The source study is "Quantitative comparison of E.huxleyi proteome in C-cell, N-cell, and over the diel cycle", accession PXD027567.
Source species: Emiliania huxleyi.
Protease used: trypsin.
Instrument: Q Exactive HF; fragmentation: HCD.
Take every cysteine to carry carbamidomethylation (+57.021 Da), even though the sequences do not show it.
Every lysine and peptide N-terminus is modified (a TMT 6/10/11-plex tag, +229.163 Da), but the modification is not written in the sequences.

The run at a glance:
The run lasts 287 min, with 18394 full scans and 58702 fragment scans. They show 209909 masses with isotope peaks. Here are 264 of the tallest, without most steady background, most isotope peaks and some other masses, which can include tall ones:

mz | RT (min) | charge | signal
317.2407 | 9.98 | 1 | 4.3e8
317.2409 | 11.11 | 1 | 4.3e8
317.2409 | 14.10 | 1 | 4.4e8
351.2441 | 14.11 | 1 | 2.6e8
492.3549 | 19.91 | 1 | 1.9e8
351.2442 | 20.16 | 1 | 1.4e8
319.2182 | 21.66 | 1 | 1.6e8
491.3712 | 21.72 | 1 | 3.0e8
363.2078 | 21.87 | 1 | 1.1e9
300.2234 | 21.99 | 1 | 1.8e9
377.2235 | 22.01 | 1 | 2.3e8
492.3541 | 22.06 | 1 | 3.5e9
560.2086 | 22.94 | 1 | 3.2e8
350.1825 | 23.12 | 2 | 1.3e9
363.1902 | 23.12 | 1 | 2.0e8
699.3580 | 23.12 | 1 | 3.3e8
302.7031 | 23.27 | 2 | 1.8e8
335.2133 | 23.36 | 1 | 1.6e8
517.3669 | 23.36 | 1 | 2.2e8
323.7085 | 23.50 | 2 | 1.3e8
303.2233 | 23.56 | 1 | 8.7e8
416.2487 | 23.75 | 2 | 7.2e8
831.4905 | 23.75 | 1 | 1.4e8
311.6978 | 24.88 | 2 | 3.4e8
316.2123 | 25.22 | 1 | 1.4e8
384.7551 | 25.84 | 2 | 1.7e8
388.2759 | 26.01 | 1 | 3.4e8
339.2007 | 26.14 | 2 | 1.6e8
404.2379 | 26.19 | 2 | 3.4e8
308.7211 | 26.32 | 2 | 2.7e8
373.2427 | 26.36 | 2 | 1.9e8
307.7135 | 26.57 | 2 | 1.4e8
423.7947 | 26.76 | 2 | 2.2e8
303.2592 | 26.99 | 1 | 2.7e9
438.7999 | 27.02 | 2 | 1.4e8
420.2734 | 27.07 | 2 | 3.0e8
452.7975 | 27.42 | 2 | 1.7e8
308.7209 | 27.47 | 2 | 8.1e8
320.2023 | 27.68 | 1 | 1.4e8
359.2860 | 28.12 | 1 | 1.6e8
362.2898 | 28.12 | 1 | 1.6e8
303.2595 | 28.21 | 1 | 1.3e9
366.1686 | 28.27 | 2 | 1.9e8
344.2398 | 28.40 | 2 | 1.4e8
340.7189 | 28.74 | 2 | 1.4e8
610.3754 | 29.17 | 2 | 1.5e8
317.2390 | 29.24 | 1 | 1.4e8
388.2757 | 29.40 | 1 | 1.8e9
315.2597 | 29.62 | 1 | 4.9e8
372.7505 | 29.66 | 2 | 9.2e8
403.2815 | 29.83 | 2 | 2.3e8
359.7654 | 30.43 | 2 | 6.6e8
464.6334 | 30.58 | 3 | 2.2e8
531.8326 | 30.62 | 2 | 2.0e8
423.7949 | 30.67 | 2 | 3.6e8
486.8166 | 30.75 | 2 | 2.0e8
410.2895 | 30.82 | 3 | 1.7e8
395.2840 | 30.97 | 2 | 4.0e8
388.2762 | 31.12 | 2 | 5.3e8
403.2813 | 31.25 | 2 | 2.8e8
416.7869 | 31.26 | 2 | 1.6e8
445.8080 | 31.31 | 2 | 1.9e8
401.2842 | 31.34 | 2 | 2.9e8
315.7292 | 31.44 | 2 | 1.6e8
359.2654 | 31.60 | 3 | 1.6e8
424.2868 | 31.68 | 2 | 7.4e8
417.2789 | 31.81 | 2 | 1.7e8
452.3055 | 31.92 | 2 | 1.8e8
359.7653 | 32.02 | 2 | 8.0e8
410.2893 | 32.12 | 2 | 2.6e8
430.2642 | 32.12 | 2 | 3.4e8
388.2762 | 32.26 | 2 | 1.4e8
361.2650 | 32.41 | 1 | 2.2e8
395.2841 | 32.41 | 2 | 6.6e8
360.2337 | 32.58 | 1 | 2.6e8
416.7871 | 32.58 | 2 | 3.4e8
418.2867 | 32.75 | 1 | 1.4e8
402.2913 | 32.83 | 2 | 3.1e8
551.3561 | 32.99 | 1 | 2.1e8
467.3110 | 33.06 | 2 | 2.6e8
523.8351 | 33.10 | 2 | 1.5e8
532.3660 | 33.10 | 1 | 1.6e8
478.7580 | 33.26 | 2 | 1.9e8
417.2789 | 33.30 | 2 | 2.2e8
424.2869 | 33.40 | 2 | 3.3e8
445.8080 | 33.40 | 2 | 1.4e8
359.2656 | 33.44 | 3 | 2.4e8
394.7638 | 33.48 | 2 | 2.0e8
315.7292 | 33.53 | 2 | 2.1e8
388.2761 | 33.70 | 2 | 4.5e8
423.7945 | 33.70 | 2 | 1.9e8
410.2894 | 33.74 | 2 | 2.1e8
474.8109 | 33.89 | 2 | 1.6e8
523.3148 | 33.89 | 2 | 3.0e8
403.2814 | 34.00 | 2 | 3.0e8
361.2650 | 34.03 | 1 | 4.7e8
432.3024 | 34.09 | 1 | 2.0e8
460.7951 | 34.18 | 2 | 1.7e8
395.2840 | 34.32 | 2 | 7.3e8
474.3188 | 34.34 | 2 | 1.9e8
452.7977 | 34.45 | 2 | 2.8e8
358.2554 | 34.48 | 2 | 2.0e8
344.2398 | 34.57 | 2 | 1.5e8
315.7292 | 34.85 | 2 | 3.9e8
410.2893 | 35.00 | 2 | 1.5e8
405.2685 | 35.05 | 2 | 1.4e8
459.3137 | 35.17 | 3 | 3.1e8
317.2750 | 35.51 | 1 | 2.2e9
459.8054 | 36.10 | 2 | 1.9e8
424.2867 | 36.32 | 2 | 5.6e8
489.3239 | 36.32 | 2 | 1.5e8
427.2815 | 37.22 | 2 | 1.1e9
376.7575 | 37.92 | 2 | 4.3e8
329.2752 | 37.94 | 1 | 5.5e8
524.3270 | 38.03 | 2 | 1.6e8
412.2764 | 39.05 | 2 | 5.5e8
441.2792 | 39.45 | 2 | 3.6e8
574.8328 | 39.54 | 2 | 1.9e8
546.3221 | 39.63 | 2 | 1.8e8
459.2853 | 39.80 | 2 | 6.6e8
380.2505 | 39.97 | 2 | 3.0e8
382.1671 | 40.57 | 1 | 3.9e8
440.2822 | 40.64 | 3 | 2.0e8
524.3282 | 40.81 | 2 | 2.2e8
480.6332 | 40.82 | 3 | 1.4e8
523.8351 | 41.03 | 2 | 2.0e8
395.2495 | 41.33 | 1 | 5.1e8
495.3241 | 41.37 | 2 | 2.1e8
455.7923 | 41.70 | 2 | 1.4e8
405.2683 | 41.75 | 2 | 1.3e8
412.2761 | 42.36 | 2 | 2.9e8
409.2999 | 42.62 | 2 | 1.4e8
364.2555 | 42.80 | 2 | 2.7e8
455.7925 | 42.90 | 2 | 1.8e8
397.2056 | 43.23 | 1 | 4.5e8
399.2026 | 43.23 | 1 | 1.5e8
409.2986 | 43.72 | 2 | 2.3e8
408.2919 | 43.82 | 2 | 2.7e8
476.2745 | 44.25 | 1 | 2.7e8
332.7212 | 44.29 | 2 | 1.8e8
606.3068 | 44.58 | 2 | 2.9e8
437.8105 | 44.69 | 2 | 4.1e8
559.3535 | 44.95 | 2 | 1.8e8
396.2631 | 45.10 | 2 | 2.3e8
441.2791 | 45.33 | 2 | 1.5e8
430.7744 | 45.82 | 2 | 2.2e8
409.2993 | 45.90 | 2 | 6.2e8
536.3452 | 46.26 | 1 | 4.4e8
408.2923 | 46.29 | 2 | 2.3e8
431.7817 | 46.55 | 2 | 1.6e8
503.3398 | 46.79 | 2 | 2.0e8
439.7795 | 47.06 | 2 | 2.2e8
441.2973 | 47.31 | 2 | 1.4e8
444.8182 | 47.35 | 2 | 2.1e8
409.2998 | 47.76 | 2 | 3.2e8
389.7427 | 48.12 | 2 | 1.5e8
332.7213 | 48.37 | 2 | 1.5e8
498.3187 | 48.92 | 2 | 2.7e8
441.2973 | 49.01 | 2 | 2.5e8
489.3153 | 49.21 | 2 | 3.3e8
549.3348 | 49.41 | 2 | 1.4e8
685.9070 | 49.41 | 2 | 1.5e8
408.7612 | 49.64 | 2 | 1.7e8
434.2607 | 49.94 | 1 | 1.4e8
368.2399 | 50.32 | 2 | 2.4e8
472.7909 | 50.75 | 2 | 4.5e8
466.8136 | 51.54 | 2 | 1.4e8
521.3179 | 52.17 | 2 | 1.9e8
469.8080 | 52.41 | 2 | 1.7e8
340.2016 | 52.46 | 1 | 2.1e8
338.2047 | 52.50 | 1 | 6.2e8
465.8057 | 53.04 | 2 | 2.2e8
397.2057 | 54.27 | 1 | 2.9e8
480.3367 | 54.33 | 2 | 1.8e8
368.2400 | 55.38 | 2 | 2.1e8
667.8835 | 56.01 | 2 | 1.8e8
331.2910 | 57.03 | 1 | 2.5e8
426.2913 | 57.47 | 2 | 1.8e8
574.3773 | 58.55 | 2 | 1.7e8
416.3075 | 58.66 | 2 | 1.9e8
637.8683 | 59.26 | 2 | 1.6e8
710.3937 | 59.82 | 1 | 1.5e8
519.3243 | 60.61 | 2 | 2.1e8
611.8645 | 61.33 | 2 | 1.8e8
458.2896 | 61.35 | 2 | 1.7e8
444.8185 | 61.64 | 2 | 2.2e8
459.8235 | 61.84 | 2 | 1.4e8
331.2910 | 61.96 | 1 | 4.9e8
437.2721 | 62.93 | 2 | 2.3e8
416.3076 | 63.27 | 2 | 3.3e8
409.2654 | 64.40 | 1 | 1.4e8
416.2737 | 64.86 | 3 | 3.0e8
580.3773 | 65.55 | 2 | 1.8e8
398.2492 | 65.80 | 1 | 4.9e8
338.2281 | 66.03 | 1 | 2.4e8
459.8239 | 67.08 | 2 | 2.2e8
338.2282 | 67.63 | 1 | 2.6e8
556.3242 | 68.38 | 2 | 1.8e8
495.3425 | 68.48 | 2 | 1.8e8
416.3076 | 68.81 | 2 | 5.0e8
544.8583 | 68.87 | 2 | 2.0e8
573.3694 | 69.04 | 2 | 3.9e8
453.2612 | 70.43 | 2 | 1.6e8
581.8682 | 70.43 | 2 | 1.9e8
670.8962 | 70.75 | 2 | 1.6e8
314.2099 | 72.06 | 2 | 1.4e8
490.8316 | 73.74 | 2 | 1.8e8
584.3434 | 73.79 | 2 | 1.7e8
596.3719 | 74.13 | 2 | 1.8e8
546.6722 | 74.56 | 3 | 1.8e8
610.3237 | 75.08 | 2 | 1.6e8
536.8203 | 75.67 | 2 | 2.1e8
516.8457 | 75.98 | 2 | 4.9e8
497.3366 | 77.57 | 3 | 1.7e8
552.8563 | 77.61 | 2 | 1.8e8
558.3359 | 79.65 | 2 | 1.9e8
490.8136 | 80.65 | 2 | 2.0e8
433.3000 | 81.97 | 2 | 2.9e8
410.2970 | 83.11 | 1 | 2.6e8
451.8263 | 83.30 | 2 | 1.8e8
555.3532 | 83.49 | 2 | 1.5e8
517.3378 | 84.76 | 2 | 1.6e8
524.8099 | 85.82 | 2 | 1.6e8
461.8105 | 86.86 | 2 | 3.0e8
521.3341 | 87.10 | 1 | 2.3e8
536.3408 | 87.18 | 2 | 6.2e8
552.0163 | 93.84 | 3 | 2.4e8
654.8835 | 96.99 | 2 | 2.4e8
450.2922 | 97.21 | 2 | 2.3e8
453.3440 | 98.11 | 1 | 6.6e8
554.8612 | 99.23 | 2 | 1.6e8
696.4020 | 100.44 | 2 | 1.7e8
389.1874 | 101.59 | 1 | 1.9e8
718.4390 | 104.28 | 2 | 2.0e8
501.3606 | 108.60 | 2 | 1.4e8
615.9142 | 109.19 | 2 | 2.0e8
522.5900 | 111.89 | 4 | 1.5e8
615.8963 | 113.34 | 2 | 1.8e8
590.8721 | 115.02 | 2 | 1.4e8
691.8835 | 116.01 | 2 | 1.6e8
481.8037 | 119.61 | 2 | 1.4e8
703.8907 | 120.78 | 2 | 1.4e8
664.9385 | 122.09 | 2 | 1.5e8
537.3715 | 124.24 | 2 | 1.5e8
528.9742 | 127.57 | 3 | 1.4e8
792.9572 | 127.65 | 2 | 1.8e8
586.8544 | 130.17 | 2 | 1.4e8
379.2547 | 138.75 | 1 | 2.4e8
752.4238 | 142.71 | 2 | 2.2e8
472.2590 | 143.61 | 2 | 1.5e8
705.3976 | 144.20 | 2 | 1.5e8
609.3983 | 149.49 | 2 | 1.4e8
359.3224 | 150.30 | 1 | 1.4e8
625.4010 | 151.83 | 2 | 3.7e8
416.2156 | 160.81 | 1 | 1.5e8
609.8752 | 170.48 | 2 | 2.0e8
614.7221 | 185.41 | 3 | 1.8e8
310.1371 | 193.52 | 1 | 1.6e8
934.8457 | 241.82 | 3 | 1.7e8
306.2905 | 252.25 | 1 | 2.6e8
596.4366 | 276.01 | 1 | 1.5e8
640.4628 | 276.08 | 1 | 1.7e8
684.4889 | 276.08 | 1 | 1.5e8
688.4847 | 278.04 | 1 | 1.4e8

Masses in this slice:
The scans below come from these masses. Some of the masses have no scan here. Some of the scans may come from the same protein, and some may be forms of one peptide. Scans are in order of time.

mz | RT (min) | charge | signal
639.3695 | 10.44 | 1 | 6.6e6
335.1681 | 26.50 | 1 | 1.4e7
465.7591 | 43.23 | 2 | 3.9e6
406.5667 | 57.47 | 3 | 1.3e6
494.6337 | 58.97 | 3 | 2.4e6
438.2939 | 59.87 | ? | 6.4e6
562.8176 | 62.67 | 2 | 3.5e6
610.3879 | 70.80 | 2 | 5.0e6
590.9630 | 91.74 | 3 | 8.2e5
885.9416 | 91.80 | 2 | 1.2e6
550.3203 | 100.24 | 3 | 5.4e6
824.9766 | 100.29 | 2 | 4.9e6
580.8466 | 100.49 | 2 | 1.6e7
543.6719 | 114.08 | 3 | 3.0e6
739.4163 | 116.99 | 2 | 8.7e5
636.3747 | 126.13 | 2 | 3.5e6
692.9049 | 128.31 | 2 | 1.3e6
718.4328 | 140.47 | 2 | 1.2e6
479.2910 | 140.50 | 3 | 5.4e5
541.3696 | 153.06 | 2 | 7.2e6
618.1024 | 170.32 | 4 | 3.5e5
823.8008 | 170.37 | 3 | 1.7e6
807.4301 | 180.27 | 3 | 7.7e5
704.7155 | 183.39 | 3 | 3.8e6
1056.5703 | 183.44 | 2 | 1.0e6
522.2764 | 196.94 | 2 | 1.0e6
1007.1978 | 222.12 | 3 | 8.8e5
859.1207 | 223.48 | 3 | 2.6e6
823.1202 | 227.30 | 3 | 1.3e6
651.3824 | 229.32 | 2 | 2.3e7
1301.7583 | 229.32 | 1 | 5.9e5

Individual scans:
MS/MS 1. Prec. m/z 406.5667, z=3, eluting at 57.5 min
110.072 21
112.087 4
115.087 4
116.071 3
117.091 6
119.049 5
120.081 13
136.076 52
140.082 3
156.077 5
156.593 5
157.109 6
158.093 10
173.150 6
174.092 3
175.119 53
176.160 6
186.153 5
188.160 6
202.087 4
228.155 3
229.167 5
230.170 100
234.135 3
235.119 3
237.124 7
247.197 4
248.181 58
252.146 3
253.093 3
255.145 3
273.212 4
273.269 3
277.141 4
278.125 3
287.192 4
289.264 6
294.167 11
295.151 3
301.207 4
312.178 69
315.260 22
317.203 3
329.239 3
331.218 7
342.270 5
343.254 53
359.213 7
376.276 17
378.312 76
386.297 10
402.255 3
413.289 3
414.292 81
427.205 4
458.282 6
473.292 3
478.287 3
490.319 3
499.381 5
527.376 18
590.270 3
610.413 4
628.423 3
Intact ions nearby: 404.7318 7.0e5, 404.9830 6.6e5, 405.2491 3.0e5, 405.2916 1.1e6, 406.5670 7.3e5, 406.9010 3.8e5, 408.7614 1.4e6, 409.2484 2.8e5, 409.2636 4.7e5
Ion assignments:
175.119	y1
312.178	y2
156.593	y2²⁺
427.205	y3
590.270	y4
343.254	b1
414.292	b2
527.376	b3
628.423	b4
157.109	y1-H2O
158.093	y1-NH3
294.167	y2-H2O
295.151	y2-NH3
610.413	b4-H2O
315.260	a1
386.297	a2
499.381	a3
253.093	int. DH
110.072	immonium H
112.087	immonium R-NH3
136.076	immonium Y
230.170	whole tag
Best match: IALTYDHR
Chance of being right: 0.99

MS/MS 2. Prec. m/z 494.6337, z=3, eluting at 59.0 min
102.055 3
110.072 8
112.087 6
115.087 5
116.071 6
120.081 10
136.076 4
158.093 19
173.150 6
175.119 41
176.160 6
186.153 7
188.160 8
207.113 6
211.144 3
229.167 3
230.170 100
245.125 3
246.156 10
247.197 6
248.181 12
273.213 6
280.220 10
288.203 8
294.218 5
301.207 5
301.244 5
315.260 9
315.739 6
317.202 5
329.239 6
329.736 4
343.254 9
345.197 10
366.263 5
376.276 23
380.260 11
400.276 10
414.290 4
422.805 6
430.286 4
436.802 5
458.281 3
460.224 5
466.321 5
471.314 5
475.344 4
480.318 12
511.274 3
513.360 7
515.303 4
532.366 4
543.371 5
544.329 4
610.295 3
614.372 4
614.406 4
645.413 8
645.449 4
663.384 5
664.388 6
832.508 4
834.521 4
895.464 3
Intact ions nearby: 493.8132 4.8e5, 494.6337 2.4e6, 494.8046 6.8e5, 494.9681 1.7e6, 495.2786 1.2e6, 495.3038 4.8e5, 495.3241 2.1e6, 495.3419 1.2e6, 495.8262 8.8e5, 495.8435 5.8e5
Ion assignments:
175.119	y1
610.295	y5
895.464	y8
294.218	b1²⁺
329.736	b2²⁺
380.260	b3²⁺
436.802	b4²⁺
480.318	b5²⁺
158.093	y1-NH3
245.125	y2-NH3
471.314	b5-H2O²⁺
112.087	immonium R-NH3
120.081	immonium F
230.170	whole tag
Best match: KATLSFNSR
Chance of being right: 0.99

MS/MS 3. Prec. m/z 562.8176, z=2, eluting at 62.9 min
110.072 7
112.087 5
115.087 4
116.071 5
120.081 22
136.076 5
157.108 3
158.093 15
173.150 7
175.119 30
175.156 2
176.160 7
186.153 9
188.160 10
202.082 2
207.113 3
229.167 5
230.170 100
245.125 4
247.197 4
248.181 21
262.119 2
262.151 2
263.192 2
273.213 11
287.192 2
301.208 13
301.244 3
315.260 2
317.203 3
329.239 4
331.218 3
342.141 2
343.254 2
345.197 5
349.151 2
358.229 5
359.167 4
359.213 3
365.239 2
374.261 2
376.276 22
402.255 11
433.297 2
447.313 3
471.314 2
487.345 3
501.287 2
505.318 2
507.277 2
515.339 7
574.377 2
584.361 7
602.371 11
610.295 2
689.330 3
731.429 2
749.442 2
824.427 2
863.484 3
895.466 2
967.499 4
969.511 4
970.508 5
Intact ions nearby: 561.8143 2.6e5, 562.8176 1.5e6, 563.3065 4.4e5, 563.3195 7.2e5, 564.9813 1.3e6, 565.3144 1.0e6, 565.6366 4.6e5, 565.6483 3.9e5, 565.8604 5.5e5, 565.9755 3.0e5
Ion assignments:
175.119	y1
262.151	y2
610.295	y5
824.427	y7
301.208	b1
402.255	b2
515.339	b3
602.371	b4
749.442	b5
863.484	b6
157.108	y1-H2O
158.093	y1-NH3
245.125	y2-NH3
359.167	y3-NH3
584.361	b4-H2O
731.429	b5-H2O
273.213	a1
374.261	a2
487.345	a3
574.377	a4
349.151	int. SFN
112.087	immonium R-NH3
120.081	immonium F
230.170	whole tag
Best match: ATLSFNSR
Chance of being right: 0.99

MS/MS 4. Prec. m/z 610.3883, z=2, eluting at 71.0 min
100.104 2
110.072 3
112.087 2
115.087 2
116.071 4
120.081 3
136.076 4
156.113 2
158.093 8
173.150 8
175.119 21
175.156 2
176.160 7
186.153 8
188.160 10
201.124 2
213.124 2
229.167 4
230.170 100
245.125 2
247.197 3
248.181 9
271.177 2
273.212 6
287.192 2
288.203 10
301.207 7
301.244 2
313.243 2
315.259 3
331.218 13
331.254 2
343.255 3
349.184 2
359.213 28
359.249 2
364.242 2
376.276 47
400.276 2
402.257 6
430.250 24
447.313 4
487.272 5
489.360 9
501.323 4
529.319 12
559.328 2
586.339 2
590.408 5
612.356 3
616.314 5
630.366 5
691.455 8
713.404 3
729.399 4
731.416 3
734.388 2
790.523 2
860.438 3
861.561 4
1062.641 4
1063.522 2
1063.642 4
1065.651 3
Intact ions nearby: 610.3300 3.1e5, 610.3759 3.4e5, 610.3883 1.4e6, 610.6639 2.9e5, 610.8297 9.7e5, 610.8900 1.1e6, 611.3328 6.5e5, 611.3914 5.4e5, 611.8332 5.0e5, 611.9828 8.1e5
Ion assignments:
376.276	y1
489.360	y2
590.408	y3
691.455	y4
790.523	y5
861.561	y6
359.213	b1
430.250	b2
529.319	b3
630.366	b4
731.416	b5
359.249	y1-NH3
612.356	b4-H2O
713.404	b5-H2O
331.218	a1
402.257	a2
501.323	a3
230.170	whole tag
Best match: EAVTTLK
Chance of being right: 0.99

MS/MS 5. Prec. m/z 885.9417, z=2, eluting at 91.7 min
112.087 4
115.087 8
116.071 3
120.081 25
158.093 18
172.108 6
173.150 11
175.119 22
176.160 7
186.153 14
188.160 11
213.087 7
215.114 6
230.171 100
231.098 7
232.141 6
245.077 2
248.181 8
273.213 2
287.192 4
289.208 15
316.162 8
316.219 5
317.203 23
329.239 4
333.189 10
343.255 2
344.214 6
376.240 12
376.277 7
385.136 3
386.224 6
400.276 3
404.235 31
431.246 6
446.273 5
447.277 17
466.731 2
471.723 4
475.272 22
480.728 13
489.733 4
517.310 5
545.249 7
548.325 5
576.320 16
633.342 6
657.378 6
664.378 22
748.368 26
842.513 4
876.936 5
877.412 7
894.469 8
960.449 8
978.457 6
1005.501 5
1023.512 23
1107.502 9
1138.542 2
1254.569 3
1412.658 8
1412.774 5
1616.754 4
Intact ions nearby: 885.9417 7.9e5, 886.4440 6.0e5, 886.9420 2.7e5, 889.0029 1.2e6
Ion assignments:
175.119	y1
232.141	y2
333.189	y3
446.273	y4
517.310	y5
664.378	y6
894.469	y8
1023.512	y9
1138.542	y10
317.203	b1
404.235	b2
475.272	b3
576.320	b4
633.342	b5
748.368	b6
877.412	b7
978.457	b8
1107.502	b9
1254.569	b10
158.093	y1-NH3
215.114	y2-NH3
316.162	y3-NH3
1005.501	y9-H2O
386.224	b2-H2O
960.449	b8-H2O
289.208	a1
376.240	a2
447.277	a3
548.325	a4
876.936	parent-H2O²⁺
213.087	int. ET-H2O
231.098	int. ET
245.077	int. DE
112.087	immonium R-NH3
120.081	immonium F
230.171	whole tag
Best match: SSATGDETEFAITGR
Chance of being right: 0.99

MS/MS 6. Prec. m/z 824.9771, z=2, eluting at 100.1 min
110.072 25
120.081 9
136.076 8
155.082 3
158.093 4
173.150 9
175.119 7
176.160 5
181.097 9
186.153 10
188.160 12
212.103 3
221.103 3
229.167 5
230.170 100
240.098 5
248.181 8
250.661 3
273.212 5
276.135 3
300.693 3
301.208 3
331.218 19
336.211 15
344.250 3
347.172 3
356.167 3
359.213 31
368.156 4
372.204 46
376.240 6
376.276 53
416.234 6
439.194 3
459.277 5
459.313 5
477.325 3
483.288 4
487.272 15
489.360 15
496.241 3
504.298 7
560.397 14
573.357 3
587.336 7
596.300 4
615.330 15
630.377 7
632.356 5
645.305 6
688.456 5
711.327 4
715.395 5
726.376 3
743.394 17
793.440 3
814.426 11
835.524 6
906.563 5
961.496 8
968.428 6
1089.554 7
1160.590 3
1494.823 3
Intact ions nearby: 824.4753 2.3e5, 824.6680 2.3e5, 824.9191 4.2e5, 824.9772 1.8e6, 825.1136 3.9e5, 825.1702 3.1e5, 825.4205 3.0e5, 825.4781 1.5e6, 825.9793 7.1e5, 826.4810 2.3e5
Ion assignments:
376.276	y1
489.360	y2
560.397	y3
688.456	y4
835.524	y5
906.563	y6
359.213	b1
487.272	b2
615.330	b3
743.394	b4
814.426	b5
961.496	b6
1089.554	b7
1160.590	b8
331.218	a1
459.277	a2
587.336	a3
715.395	a4
347.172	int. QAF
120.081	immonium F
230.170	whole tag
Best match: EQQQAFQALK
Chance of being right: 0.99

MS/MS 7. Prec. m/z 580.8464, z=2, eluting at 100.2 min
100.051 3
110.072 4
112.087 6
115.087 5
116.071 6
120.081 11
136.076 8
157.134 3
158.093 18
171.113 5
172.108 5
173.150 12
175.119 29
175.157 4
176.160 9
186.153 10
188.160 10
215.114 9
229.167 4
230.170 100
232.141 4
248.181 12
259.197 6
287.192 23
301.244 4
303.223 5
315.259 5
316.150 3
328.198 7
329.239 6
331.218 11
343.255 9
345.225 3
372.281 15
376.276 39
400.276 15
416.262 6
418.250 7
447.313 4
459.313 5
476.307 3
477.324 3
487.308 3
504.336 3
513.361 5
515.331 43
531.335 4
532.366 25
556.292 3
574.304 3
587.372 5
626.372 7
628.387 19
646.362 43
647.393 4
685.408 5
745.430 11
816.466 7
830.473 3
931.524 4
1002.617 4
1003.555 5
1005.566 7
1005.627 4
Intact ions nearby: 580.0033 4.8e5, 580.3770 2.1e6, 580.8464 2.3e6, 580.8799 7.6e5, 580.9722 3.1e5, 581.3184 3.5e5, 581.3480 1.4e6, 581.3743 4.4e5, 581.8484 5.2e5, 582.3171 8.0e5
Ion assignments:
175.119	y1
232.141	y2
345.225	y3
416.262	y4
515.331	y5
830.473	y8
331.218	b1
418.250	b2
531.335	b3
646.362	b4
745.430	b5
816.466	b6
158.093	y1-NH3
215.114	y2-NH3
328.198	y3-NH3
303.223	a1
316.150	int. SLD
112.087	immonium R-NH3
230.170	whole tag
Best match: TSLDVALGR
Chance of being right: 0.99
Likely co-fragmented peptide: GIIDGVK (2+), giving y1 376.276, b2 400.276, b3 513.361, y3 532.366, b4 628.387, y4 647.393, b5 685.408

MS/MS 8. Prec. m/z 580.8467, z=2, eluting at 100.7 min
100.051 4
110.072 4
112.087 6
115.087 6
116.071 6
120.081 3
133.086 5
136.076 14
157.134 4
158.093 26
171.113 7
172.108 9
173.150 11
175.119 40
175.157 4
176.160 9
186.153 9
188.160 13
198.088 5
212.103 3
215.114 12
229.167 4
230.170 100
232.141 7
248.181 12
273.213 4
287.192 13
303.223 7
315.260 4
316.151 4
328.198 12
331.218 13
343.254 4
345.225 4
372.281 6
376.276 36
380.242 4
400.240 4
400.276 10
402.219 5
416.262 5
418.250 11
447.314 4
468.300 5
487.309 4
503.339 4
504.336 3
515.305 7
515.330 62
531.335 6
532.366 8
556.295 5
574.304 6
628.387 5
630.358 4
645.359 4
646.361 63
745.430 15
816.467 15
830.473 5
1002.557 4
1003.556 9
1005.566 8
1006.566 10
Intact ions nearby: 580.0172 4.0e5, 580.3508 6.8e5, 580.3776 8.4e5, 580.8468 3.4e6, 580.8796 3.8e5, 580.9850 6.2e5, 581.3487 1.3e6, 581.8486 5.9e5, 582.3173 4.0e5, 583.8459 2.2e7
Same precursor as scan 7. The peaks in common include that scan's b5, b6, y1, y2, y3, y4, y5 and y8.
Ion assignments:
175.119	y1
232.141	y2
345.225	y3
416.262	y4
515.330	y5
630.358	y6
830.473	y8
331.218	b1
418.250	b2
531.335	b3
646.361	b4
745.430	b5
816.467	b6
158.093	y1-NH3
215.114	y2-NH3
328.198	y3-NH3
400.240	b2-H2O
303.223	a1
503.339	a3
171.113	int. VA
316.151	int. SLD
112.087	immonium R-NH3
230.170	whole tag
Best match: TSLDVALGR
Chance of being right: 0.99

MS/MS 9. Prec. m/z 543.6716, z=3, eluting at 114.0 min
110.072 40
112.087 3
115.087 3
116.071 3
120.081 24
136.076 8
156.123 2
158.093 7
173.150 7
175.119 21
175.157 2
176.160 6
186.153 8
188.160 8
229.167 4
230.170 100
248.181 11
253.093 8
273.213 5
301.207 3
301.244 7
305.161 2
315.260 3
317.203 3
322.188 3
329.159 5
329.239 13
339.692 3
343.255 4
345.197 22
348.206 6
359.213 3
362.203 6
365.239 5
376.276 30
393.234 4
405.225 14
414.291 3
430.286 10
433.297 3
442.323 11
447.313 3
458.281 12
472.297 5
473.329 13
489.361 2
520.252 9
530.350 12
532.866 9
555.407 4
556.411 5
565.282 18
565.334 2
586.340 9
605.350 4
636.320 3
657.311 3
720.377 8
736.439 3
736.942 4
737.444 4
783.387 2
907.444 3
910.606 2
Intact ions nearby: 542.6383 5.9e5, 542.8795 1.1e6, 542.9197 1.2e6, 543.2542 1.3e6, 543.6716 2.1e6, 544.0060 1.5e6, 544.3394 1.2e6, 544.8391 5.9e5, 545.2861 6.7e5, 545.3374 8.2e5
Ion assignments:
376.276	y1
532.866	y5²⁺
393.234	b1
565.282	b3
636.320	b4
783.387	b5
365.239	a1
120.081	immonium F
136.076	immonium Y
230.170	whole tag
Best match: YGDAFLKK
Chance of being right: 0.98

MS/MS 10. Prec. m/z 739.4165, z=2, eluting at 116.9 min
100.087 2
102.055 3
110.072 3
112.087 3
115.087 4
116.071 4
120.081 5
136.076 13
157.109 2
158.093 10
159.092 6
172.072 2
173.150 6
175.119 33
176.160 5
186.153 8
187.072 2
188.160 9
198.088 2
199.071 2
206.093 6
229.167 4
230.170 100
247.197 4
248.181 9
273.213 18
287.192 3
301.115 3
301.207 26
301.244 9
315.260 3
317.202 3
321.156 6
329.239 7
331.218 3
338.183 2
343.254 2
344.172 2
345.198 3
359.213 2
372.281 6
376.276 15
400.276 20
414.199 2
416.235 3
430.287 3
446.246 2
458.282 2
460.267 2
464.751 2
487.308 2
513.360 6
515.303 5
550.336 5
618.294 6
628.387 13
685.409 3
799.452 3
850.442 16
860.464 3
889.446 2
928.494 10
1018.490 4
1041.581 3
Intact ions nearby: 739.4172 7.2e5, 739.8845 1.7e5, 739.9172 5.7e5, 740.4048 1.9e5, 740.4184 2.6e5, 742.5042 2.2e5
Ion assignments:
175.119	y1
338.183	y2
550.336	y4
850.442	y7
301.207	b1
400.276	b2
513.360	b3
628.387	b4
685.409	b5
799.452	b6
928.494	b7
1041.581	b8
157.109	y1-H2O
158.093	y1-NH3
321.156	y2-NH3
273.213	a1
372.281	a2
172.072	int. GN
301.115	int. GNE
414.199	int. GNEI
102.055	immonium E
112.087	immonium R-NH3
136.076	immonium Y
230.170	whole tag
Best match: AVIDGNEIVYR
Chance of being right: 0.99

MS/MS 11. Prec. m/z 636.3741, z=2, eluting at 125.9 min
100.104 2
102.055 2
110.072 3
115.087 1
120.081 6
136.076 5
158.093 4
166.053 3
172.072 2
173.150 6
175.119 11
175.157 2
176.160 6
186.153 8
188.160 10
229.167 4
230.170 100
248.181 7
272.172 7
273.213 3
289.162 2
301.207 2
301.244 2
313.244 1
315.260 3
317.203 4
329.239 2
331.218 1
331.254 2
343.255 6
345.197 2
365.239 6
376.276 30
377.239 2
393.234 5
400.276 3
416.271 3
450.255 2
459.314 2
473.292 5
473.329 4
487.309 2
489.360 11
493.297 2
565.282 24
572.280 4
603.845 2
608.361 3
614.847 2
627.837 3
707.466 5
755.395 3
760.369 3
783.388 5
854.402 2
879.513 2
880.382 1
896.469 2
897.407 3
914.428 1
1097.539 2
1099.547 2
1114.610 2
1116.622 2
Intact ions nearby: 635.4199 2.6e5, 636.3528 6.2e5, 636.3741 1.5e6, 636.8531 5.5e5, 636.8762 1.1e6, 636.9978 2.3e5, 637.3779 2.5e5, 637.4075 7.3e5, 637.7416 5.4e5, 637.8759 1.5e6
Relative to scan 9, the neutral mass is about 357.26 Da lighter. The peaks in common include that scan's b1, b3, b5 and y1.
Ion assignments:
376.276	y1
489.360	y2
707.466	y4
879.513	y6
393.234	b1
450.255	b2
565.282	b3
783.388	b5
896.469	b6
365.239	a1
755.395	a5
120.081	immonium F
136.076	immonium Y
230.170	whole tag
Best match: YGDAFLK
Chance of being right: 0.95

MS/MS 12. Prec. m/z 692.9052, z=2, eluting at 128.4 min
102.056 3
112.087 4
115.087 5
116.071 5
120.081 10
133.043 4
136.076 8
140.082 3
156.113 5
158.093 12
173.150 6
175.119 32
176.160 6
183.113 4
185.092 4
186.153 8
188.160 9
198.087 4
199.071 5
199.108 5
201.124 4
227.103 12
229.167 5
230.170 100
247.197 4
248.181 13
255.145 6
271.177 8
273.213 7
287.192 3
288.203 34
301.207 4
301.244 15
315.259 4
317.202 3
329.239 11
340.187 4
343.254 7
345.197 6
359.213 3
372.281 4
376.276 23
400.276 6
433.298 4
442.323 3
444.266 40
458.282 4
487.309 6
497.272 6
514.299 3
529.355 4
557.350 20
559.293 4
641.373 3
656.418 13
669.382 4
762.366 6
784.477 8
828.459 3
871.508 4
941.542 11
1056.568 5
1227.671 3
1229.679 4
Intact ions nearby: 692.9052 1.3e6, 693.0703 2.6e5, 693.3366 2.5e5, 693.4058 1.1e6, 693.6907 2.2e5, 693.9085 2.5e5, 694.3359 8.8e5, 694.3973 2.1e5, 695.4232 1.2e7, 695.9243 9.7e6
Ion assignments:
175.119	y1
288.203	y2
514.299	y4
828.459	y7
941.542	y8
1056.568	y9
329.239	b1
444.266	b2
557.350	b3
656.418	b4
784.477	b5
871.508	b6
158.093	y1-NH3
271.177	y2-NH3
497.272	y4-NH3
301.244	a1
529.355	a3
340.187	int. PEL
102.056	immonium E
112.087	immonium R-NH3
230.170	whole tag
Best match: VDLVQSPELR
Chance of being right: 0.99

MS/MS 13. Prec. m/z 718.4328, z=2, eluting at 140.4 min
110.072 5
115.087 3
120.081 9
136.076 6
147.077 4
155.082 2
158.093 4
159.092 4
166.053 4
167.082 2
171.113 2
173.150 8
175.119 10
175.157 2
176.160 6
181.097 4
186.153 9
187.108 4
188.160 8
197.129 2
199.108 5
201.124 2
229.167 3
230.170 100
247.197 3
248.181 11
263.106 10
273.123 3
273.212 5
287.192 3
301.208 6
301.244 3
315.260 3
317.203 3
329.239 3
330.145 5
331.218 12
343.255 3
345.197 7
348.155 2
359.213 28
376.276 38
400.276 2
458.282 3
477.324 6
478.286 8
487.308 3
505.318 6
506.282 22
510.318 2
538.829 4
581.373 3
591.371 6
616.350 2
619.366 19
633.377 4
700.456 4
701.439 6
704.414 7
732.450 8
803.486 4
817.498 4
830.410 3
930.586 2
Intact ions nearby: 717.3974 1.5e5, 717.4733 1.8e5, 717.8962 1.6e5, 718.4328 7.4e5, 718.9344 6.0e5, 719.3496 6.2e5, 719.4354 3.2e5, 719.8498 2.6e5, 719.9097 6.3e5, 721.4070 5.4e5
Ion assignments:
376.276	y1
505.318	y2
633.377	y3
704.414	y4
817.498	y5
930.586	y6
359.213	b1
506.282	b2
619.366	b3
732.450	b4
803.486	b5
487.308	y2-H2O
616.350	y3-NH3
331.218	a1
478.286	a2
591.371	a3
120.081	immonium F
230.170	whole tag
Best match: EFLLAQEK
Chance of being right: 0.99

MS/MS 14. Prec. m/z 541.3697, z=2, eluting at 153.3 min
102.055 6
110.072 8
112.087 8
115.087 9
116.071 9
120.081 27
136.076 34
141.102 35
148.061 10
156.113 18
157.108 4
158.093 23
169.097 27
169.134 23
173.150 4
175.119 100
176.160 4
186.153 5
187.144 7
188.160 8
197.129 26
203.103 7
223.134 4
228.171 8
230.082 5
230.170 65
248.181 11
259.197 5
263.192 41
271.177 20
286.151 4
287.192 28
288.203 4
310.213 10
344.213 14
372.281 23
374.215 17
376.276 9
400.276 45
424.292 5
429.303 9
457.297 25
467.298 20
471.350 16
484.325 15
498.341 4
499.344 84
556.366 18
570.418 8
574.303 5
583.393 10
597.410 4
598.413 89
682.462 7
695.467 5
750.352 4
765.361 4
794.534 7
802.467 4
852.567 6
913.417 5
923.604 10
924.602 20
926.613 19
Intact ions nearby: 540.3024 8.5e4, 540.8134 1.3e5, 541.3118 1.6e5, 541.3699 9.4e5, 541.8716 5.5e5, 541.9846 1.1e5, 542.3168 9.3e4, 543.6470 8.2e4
Ion assignments:
175.119	y1
288.203	y2
484.325	y4
583.393	y5
682.462	y6
287.192	b1
400.276	b2
499.344	b3
598.413	b4
695.467	b5
794.534	b6
157.108	y1-H2O
158.093	y1-NH3
271.177	y2-NH3
467.298	y4-NH3
259.197	a1
372.281	a2
471.350	a3
570.418	a4
169.134	int. VP-CO
197.129	int. VP
310.213	int. PVL
112.087	immonium R-NH3
230.170	whole tag
Best match: GLVVPVLR
Chance of being right: 0.99

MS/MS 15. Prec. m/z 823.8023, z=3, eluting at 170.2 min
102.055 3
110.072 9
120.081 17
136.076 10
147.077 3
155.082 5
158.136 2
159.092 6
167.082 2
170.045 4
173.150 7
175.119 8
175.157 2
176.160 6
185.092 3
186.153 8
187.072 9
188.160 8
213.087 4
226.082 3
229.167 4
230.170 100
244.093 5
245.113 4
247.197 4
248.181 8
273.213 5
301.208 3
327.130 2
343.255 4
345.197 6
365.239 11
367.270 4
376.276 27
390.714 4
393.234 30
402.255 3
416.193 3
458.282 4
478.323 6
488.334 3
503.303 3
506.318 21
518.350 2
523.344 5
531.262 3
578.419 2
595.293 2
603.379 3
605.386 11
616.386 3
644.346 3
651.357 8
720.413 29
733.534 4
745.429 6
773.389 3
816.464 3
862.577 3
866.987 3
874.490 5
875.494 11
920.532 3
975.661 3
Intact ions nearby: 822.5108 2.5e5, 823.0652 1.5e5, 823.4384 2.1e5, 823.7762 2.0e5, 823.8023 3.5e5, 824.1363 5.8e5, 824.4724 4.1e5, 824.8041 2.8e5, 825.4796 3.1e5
Ion assignments:
376.276	y1
733.534	y2
367.270	y2²⁺
862.577	y3
975.661	y4
488.334	y4²⁺
603.379	y6²⁺
875.494	y11²⁺
393.234	b1
506.318	b2
605.386	b3
720.413	b4
874.490	b6
866.987	y11-NH3²⁺
365.239	a1
478.323	a2
155.082	int. PG
185.092	int. DP-CO
213.087	int. DP
226.082	int. NE-H2O
244.093	int. NE
416.193	int. PGFN
102.055	immonium E
120.081	immonium F
136.076	immonium Y
230.170	whole tag
Best match: YLVDPGFNETELEKK
Chance of being right: 0.99

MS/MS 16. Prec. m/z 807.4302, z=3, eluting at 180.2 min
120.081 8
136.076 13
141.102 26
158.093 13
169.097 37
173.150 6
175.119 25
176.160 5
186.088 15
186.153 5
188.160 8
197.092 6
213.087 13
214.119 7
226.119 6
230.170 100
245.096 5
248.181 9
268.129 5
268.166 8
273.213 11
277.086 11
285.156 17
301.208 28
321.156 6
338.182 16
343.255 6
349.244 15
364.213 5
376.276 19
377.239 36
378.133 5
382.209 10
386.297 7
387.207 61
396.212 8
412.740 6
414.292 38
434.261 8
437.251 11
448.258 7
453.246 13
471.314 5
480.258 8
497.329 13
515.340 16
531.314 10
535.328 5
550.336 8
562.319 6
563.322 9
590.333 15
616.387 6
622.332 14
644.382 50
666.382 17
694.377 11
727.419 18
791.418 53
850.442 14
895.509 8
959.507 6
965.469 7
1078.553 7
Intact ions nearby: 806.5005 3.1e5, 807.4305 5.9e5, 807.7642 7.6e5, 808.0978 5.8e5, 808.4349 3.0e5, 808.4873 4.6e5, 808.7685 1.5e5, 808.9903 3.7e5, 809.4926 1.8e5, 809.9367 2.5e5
Relative to scan 10, the neutral mass is about 942.45 Da heavier. Recurring here: that scan's b1, y1, y2, y4 and y7.
Ion assignments:
175.119	y1
338.182	y2
437.251	y3
550.336	y4
850.442	y7
965.469	y8
1078.553	y9
301.208	b1
414.292	b2
515.340	b3
644.382	b4
791.418	b5
959.507	b7
158.093	y1-NH3
321.156	y2-NH3
497.329	b3-H2O
727.419	b5-CH4SO
895.509	b7-CH4SO
273.213	a1
386.297	a2
616.387	a4
268.166	int. PAV
285.156	int. AVN
378.133	int. TEM[Oxidation]
382.209	int. PAVN
453.246	int. PAVNA
136.076	immonium Y
230.170	whole tag
Best match: AITEM[Oxidation]PAVNAVIDGNEIVYR
Chance of being right: 0.99

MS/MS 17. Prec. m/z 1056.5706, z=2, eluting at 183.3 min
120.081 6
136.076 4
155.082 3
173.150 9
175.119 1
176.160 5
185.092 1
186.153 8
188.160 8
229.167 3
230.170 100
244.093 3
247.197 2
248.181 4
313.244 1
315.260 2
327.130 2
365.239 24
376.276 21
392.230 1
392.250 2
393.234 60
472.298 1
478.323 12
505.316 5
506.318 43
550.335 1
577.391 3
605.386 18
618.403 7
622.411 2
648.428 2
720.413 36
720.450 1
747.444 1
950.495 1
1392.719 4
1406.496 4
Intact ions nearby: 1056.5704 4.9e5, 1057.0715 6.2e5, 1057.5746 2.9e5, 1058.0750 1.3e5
Against scan 15, this peptide measures about 357.26 Da lighter. The peaks in common include that scan's b1, b2, b3, b4 and y1. Moved by the same mass: scan 15's y3 to 505.316 (y2 here), y4 to 618.403 (y3 here).
Ion assignments:
376.276	y1
505.316	y2
618.403	y3
747.444	y4
1392.719	y10
393.234	b1
506.318	b2
605.386	b3
720.413	b4
365.239	a1
478.323	a2
577.391	a3
155.082	int. PG
244.093	int. NE
120.081	immonium F
136.076	immonium Y
230.170	whole tag
Best match: YLVDPGFNETELEK
Chance of being right: 0.99

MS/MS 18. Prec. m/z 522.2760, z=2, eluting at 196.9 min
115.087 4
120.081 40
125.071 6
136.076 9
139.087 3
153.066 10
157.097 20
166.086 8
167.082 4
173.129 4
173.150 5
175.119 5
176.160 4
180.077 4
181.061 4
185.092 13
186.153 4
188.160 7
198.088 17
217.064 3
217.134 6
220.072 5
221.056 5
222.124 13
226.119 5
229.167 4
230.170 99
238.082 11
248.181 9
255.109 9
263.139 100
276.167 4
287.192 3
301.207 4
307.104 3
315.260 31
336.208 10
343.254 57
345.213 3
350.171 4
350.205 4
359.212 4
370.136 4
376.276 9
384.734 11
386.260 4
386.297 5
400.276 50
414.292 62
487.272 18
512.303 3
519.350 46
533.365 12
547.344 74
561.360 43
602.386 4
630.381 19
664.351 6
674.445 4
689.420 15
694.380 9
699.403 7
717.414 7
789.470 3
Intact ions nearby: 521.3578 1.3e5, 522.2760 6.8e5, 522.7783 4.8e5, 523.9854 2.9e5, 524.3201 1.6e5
Ion assignments:
166.086	y1
263.139	y2
350.171	y3
343.254	b1
400.276	b2
547.344	b3
694.380	b4
630.381	b4-CH4SO
717.414	b5-CH4SO
315.260	a1
519.350	a3
157.097	int. SP-CO
167.082	int. SP-H2O
185.092	int. SP
120.081	immonium F
230.170	whole tag
Best match: LGFM[Oxidation]SPF
Chance of being right: 0.99

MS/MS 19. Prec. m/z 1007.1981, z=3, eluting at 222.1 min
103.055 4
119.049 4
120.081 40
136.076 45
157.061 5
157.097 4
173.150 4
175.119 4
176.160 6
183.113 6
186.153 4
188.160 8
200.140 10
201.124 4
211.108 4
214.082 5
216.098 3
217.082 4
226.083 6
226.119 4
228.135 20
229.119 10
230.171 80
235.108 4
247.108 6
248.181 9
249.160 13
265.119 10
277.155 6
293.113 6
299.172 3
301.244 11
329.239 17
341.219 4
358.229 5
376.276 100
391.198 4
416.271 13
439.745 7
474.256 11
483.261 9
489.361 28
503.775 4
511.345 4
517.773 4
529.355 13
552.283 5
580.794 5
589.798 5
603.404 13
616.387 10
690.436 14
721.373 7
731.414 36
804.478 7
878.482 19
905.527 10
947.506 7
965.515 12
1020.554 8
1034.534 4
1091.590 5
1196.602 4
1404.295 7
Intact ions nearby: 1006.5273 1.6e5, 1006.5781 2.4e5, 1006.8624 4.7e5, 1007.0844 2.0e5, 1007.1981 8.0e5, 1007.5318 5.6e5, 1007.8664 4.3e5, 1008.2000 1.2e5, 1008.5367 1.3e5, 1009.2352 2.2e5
Ion assignments:
376.276	y1
489.361	y2
603.404	y3
690.436	y4
804.478	y5
905.527	y6
1020.554	y7
1091.590	y8
329.239	b1
416.271	b2
529.355	b3
616.387	b4
731.414	b5
878.482	b6
965.515	b7
1196.602	b10
511.345	b3-H2O
947.506	b7-H2O
1034.534	b8-H2O
301.244	a1
157.097	int. GV
183.113	int. SL-H2O
200.140	int. LN-CO
201.124	int. SL
211.108	int. VE-H2O
216.098	int. TN
217.082	int. DT
228.135	int. LN
229.119	int. VE
235.108	int. FS
249.160	int. YL-CO
265.119	int. EY-CO
277.155	int. YL
293.113	int. EY
299.172	int. NLA
341.219	int. LNL
391.198	int. YLN
120.081	immonium F
136.076	immonium Y
230.171	whole tag
Best match: VSLSDFSSSGVEYLNLADTNSNLK isolated at M+1
Chance of being right: 0.99

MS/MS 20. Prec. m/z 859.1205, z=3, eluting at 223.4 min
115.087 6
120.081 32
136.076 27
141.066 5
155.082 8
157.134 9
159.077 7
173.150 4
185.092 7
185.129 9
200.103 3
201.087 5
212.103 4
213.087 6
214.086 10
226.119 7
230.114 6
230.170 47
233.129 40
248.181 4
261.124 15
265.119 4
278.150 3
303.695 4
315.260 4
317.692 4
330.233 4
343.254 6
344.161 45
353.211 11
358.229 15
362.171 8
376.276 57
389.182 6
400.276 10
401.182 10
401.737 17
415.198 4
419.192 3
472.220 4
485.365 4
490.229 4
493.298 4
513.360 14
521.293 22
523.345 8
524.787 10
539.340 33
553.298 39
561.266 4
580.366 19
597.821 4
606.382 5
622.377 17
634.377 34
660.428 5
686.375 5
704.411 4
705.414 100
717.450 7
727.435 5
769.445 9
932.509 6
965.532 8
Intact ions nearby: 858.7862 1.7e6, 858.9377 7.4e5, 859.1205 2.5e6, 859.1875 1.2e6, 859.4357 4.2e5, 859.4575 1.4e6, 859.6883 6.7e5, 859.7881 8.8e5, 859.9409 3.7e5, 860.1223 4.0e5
Ion assignments: none made
Best match: no reliable match
Some peaks fit a peptide that may have been co-isolated: IGIFGM[Oxidation]SDISSPYQPGGPQSGPDATFGFK (4+), giving y1 376.276, b2 400.276, b3 513.360, y2 523.345, y3 580.366, b4 660.428, b5 717.450, y4 727.435

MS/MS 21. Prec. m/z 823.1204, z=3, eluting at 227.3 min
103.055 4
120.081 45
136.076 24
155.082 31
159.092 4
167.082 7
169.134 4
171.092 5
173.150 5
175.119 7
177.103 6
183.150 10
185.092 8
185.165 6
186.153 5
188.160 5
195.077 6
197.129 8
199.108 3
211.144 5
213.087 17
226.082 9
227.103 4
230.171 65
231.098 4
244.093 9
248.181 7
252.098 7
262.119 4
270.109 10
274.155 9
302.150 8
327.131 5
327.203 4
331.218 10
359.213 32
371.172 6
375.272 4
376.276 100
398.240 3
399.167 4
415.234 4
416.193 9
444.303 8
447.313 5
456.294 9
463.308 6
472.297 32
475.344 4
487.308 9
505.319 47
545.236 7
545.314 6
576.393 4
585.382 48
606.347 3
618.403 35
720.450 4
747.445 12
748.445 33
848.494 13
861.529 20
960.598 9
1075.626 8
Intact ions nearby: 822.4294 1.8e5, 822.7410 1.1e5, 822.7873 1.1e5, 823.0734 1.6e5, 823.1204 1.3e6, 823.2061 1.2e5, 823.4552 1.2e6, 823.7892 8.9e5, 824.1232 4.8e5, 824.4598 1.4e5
Compared with scan 17, this peptide measures about 355.21 Da heavier. Recurring here: that scan's y1, y2, y3 and y4. Shifted by that mass: scan 17's b1 to 748.445 (b4 here), b2 to 861.529 (b5 here), b3 to 960.598 (b6 here), b4 to 1075.626 (b7 here).
Ion assignments:
376.276	y1
505.319	y2
618.403	y3
747.445	y4
848.494	y5
359.213	b1
472.297	b2
585.382	b3
748.445	b4
861.529	b5
960.598	b6
1075.626	b7
487.308	y2-H2O
331.218	a1
444.303	a2
720.450	a4
155.082	int. PG
185.092	int. DP-CO
213.087	int. DP
226.082	int. NE-H2O
231.098	int. ET
244.093	int. NE
262.119	int. FN
270.109	int. DPG
302.150	int. PGF
416.193	int. PGFN
545.236	int. PGFNE
120.081	immonium F
136.076	immonium Y
230.171	whole tag
Best match: EILYLVDPGFNETELEK
Chance of being right: 0.99

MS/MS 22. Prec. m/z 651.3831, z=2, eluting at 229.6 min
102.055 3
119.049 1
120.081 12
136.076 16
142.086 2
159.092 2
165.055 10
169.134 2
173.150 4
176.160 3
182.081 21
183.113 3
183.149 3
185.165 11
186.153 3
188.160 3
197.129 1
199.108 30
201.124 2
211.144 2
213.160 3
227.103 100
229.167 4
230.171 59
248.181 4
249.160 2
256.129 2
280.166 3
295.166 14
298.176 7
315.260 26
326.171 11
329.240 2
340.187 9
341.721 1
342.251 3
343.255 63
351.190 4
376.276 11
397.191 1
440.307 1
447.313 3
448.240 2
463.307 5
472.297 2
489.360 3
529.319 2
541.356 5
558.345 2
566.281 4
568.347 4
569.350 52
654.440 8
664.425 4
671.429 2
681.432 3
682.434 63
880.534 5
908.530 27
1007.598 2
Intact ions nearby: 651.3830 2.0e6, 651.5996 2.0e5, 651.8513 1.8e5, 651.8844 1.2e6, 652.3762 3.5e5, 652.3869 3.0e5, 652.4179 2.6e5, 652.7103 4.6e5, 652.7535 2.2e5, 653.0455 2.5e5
Ion assignments:
182.081	y1
295.166	y2
343.255	b1
440.307	b2
569.350	b3
682.434	b4
908.530	b6
1007.598	b7
664.425	b4-H2O
315.260	a1
541.356	a3
654.440	a4
880.534	a6
183.149	int. LP-CO
185.165	int. VL-CO
199.108	int. PE-CO
211.144	int. LP
213.160	int. VL
227.103	int. PE
326.171	int. PEV
340.187	int. PEL
566.281	int. PELPE
102.055	immonium E
136.076	immonium Y
230.171	whole tag
Best match: IPELPEVLY
Chance of being right: 0.95

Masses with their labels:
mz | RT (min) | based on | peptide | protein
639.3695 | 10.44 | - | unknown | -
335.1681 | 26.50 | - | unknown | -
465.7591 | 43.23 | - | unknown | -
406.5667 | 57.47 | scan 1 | IALTYDHR | dihydrolipoyllysine-residue succinyltransferase (A0A6S9THC2)
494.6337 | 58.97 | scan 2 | KATLSFNSR | Uncharacterized protein (R1E373)
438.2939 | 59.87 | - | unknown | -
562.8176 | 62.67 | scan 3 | ATLSFNSR | Uncharacterized protein (R1E373)
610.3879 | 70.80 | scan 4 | EAVTTLK | dihydrolipoyllysine-residue succinyltransferase (A0A6S9THC2)
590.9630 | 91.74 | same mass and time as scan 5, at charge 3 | SSATGDETEFAITGR | Uncharacterized protein (R1E373)
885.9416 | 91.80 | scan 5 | SSATGDETEFAITGR | Uncharacterized protein (R1E373)
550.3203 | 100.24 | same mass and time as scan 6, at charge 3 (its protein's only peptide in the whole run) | EQQQAFQALK | Transmembrane protein (R1F9H3) (rests on one peptide)
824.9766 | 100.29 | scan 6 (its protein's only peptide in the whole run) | EQQQAFQALK | Transmembrane protein (R1F9H3) (rests on one peptide)
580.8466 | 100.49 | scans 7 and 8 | TSLDVALGR | rps6
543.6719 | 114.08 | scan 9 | YGDAFLKK | dihydrolipoyllysine-residue succinyltransferase (A0A6S9THC2)
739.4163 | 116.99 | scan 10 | AVIDGNEIVYR | dihydrolipoyllysine-residue succinyltransferase (A0A6S9THC2)
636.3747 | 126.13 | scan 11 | YGDAFLK | dihydrolipoyllysine-residue succinyltransferase (A0A6S9THC2)
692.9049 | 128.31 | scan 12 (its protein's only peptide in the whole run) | VDLVQSPELR | Uncharacterized protein (R1F4E5) (rests on one peptide)
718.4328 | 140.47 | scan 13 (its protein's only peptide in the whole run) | EFLLAQEK | FAM50A/XAP5 C-terminal domain-containing protein (A0A7S3SBY4) (rests on one peptide)
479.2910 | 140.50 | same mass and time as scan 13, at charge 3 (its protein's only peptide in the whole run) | EFLLAQEK | FAM50A/XAP5 C-terminal domain-containing protein (A0A7S3SBY4) (rests on one peptide)
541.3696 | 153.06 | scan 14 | GLVVPVLR | dihydrolipoyllysine-residue succinyltransferase (A0A6S9THC2)
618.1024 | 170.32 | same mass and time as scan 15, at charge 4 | YLVDPGFNETELEKK | rps6
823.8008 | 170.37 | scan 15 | YLVDPGFNETELEKK | rps6
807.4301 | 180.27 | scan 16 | AITEM[Oxidation]PAVNAVIDGNEIVYR | dihydrolipoyllysine-residue succinyltransferase (A0A6S9THC2)
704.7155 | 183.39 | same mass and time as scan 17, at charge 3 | YLVDPGFNETELEK | rps6
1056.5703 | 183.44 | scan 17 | YLVDPGFNETELEK | rps6
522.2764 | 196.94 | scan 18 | LGFM[Oxidation]SPF | dihydrolipoyllysine-residue succinyltransferase (A0A6S9THC2)
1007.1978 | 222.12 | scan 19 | VSLSDFSSSGVEYLNLADTNSNLK isolated at M+1 | Uncharacterized protein (R1E373)
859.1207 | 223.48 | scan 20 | unknown | -
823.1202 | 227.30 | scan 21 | EILYLVDPGFNETELEK | rps6
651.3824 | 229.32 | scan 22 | IPELPEVLY | rps6
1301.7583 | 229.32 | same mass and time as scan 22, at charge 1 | IPELPEVLY | rps6

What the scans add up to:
- Scans 1, 4, 9, 10, 11, 14, 16 and 18: 8 peptides of dihydrolipoyllysine-residue succinyltransferase (EHUX00137_LOCUS44717, A0A6S9THC2). These scans cover residues 74-81, 86-92, 99-118, 132-139, 224-231 and 237-243 of its 259 residues.
- Scans 2, 3, 5 and 19: 4 peptides of Uncharacterized protein (EMIHUDRAFT_102676, R1E373). These scans cover residues 149-172 and 579-602 of its 946 residues.
- Scans 7, 8, 15, 17, 21 and 22: 5 peptides of Ribosomal protein S6 (rps6, Q4G374). These scans cover residues 9-26, 76-84 and 96-104 of its 104 residues.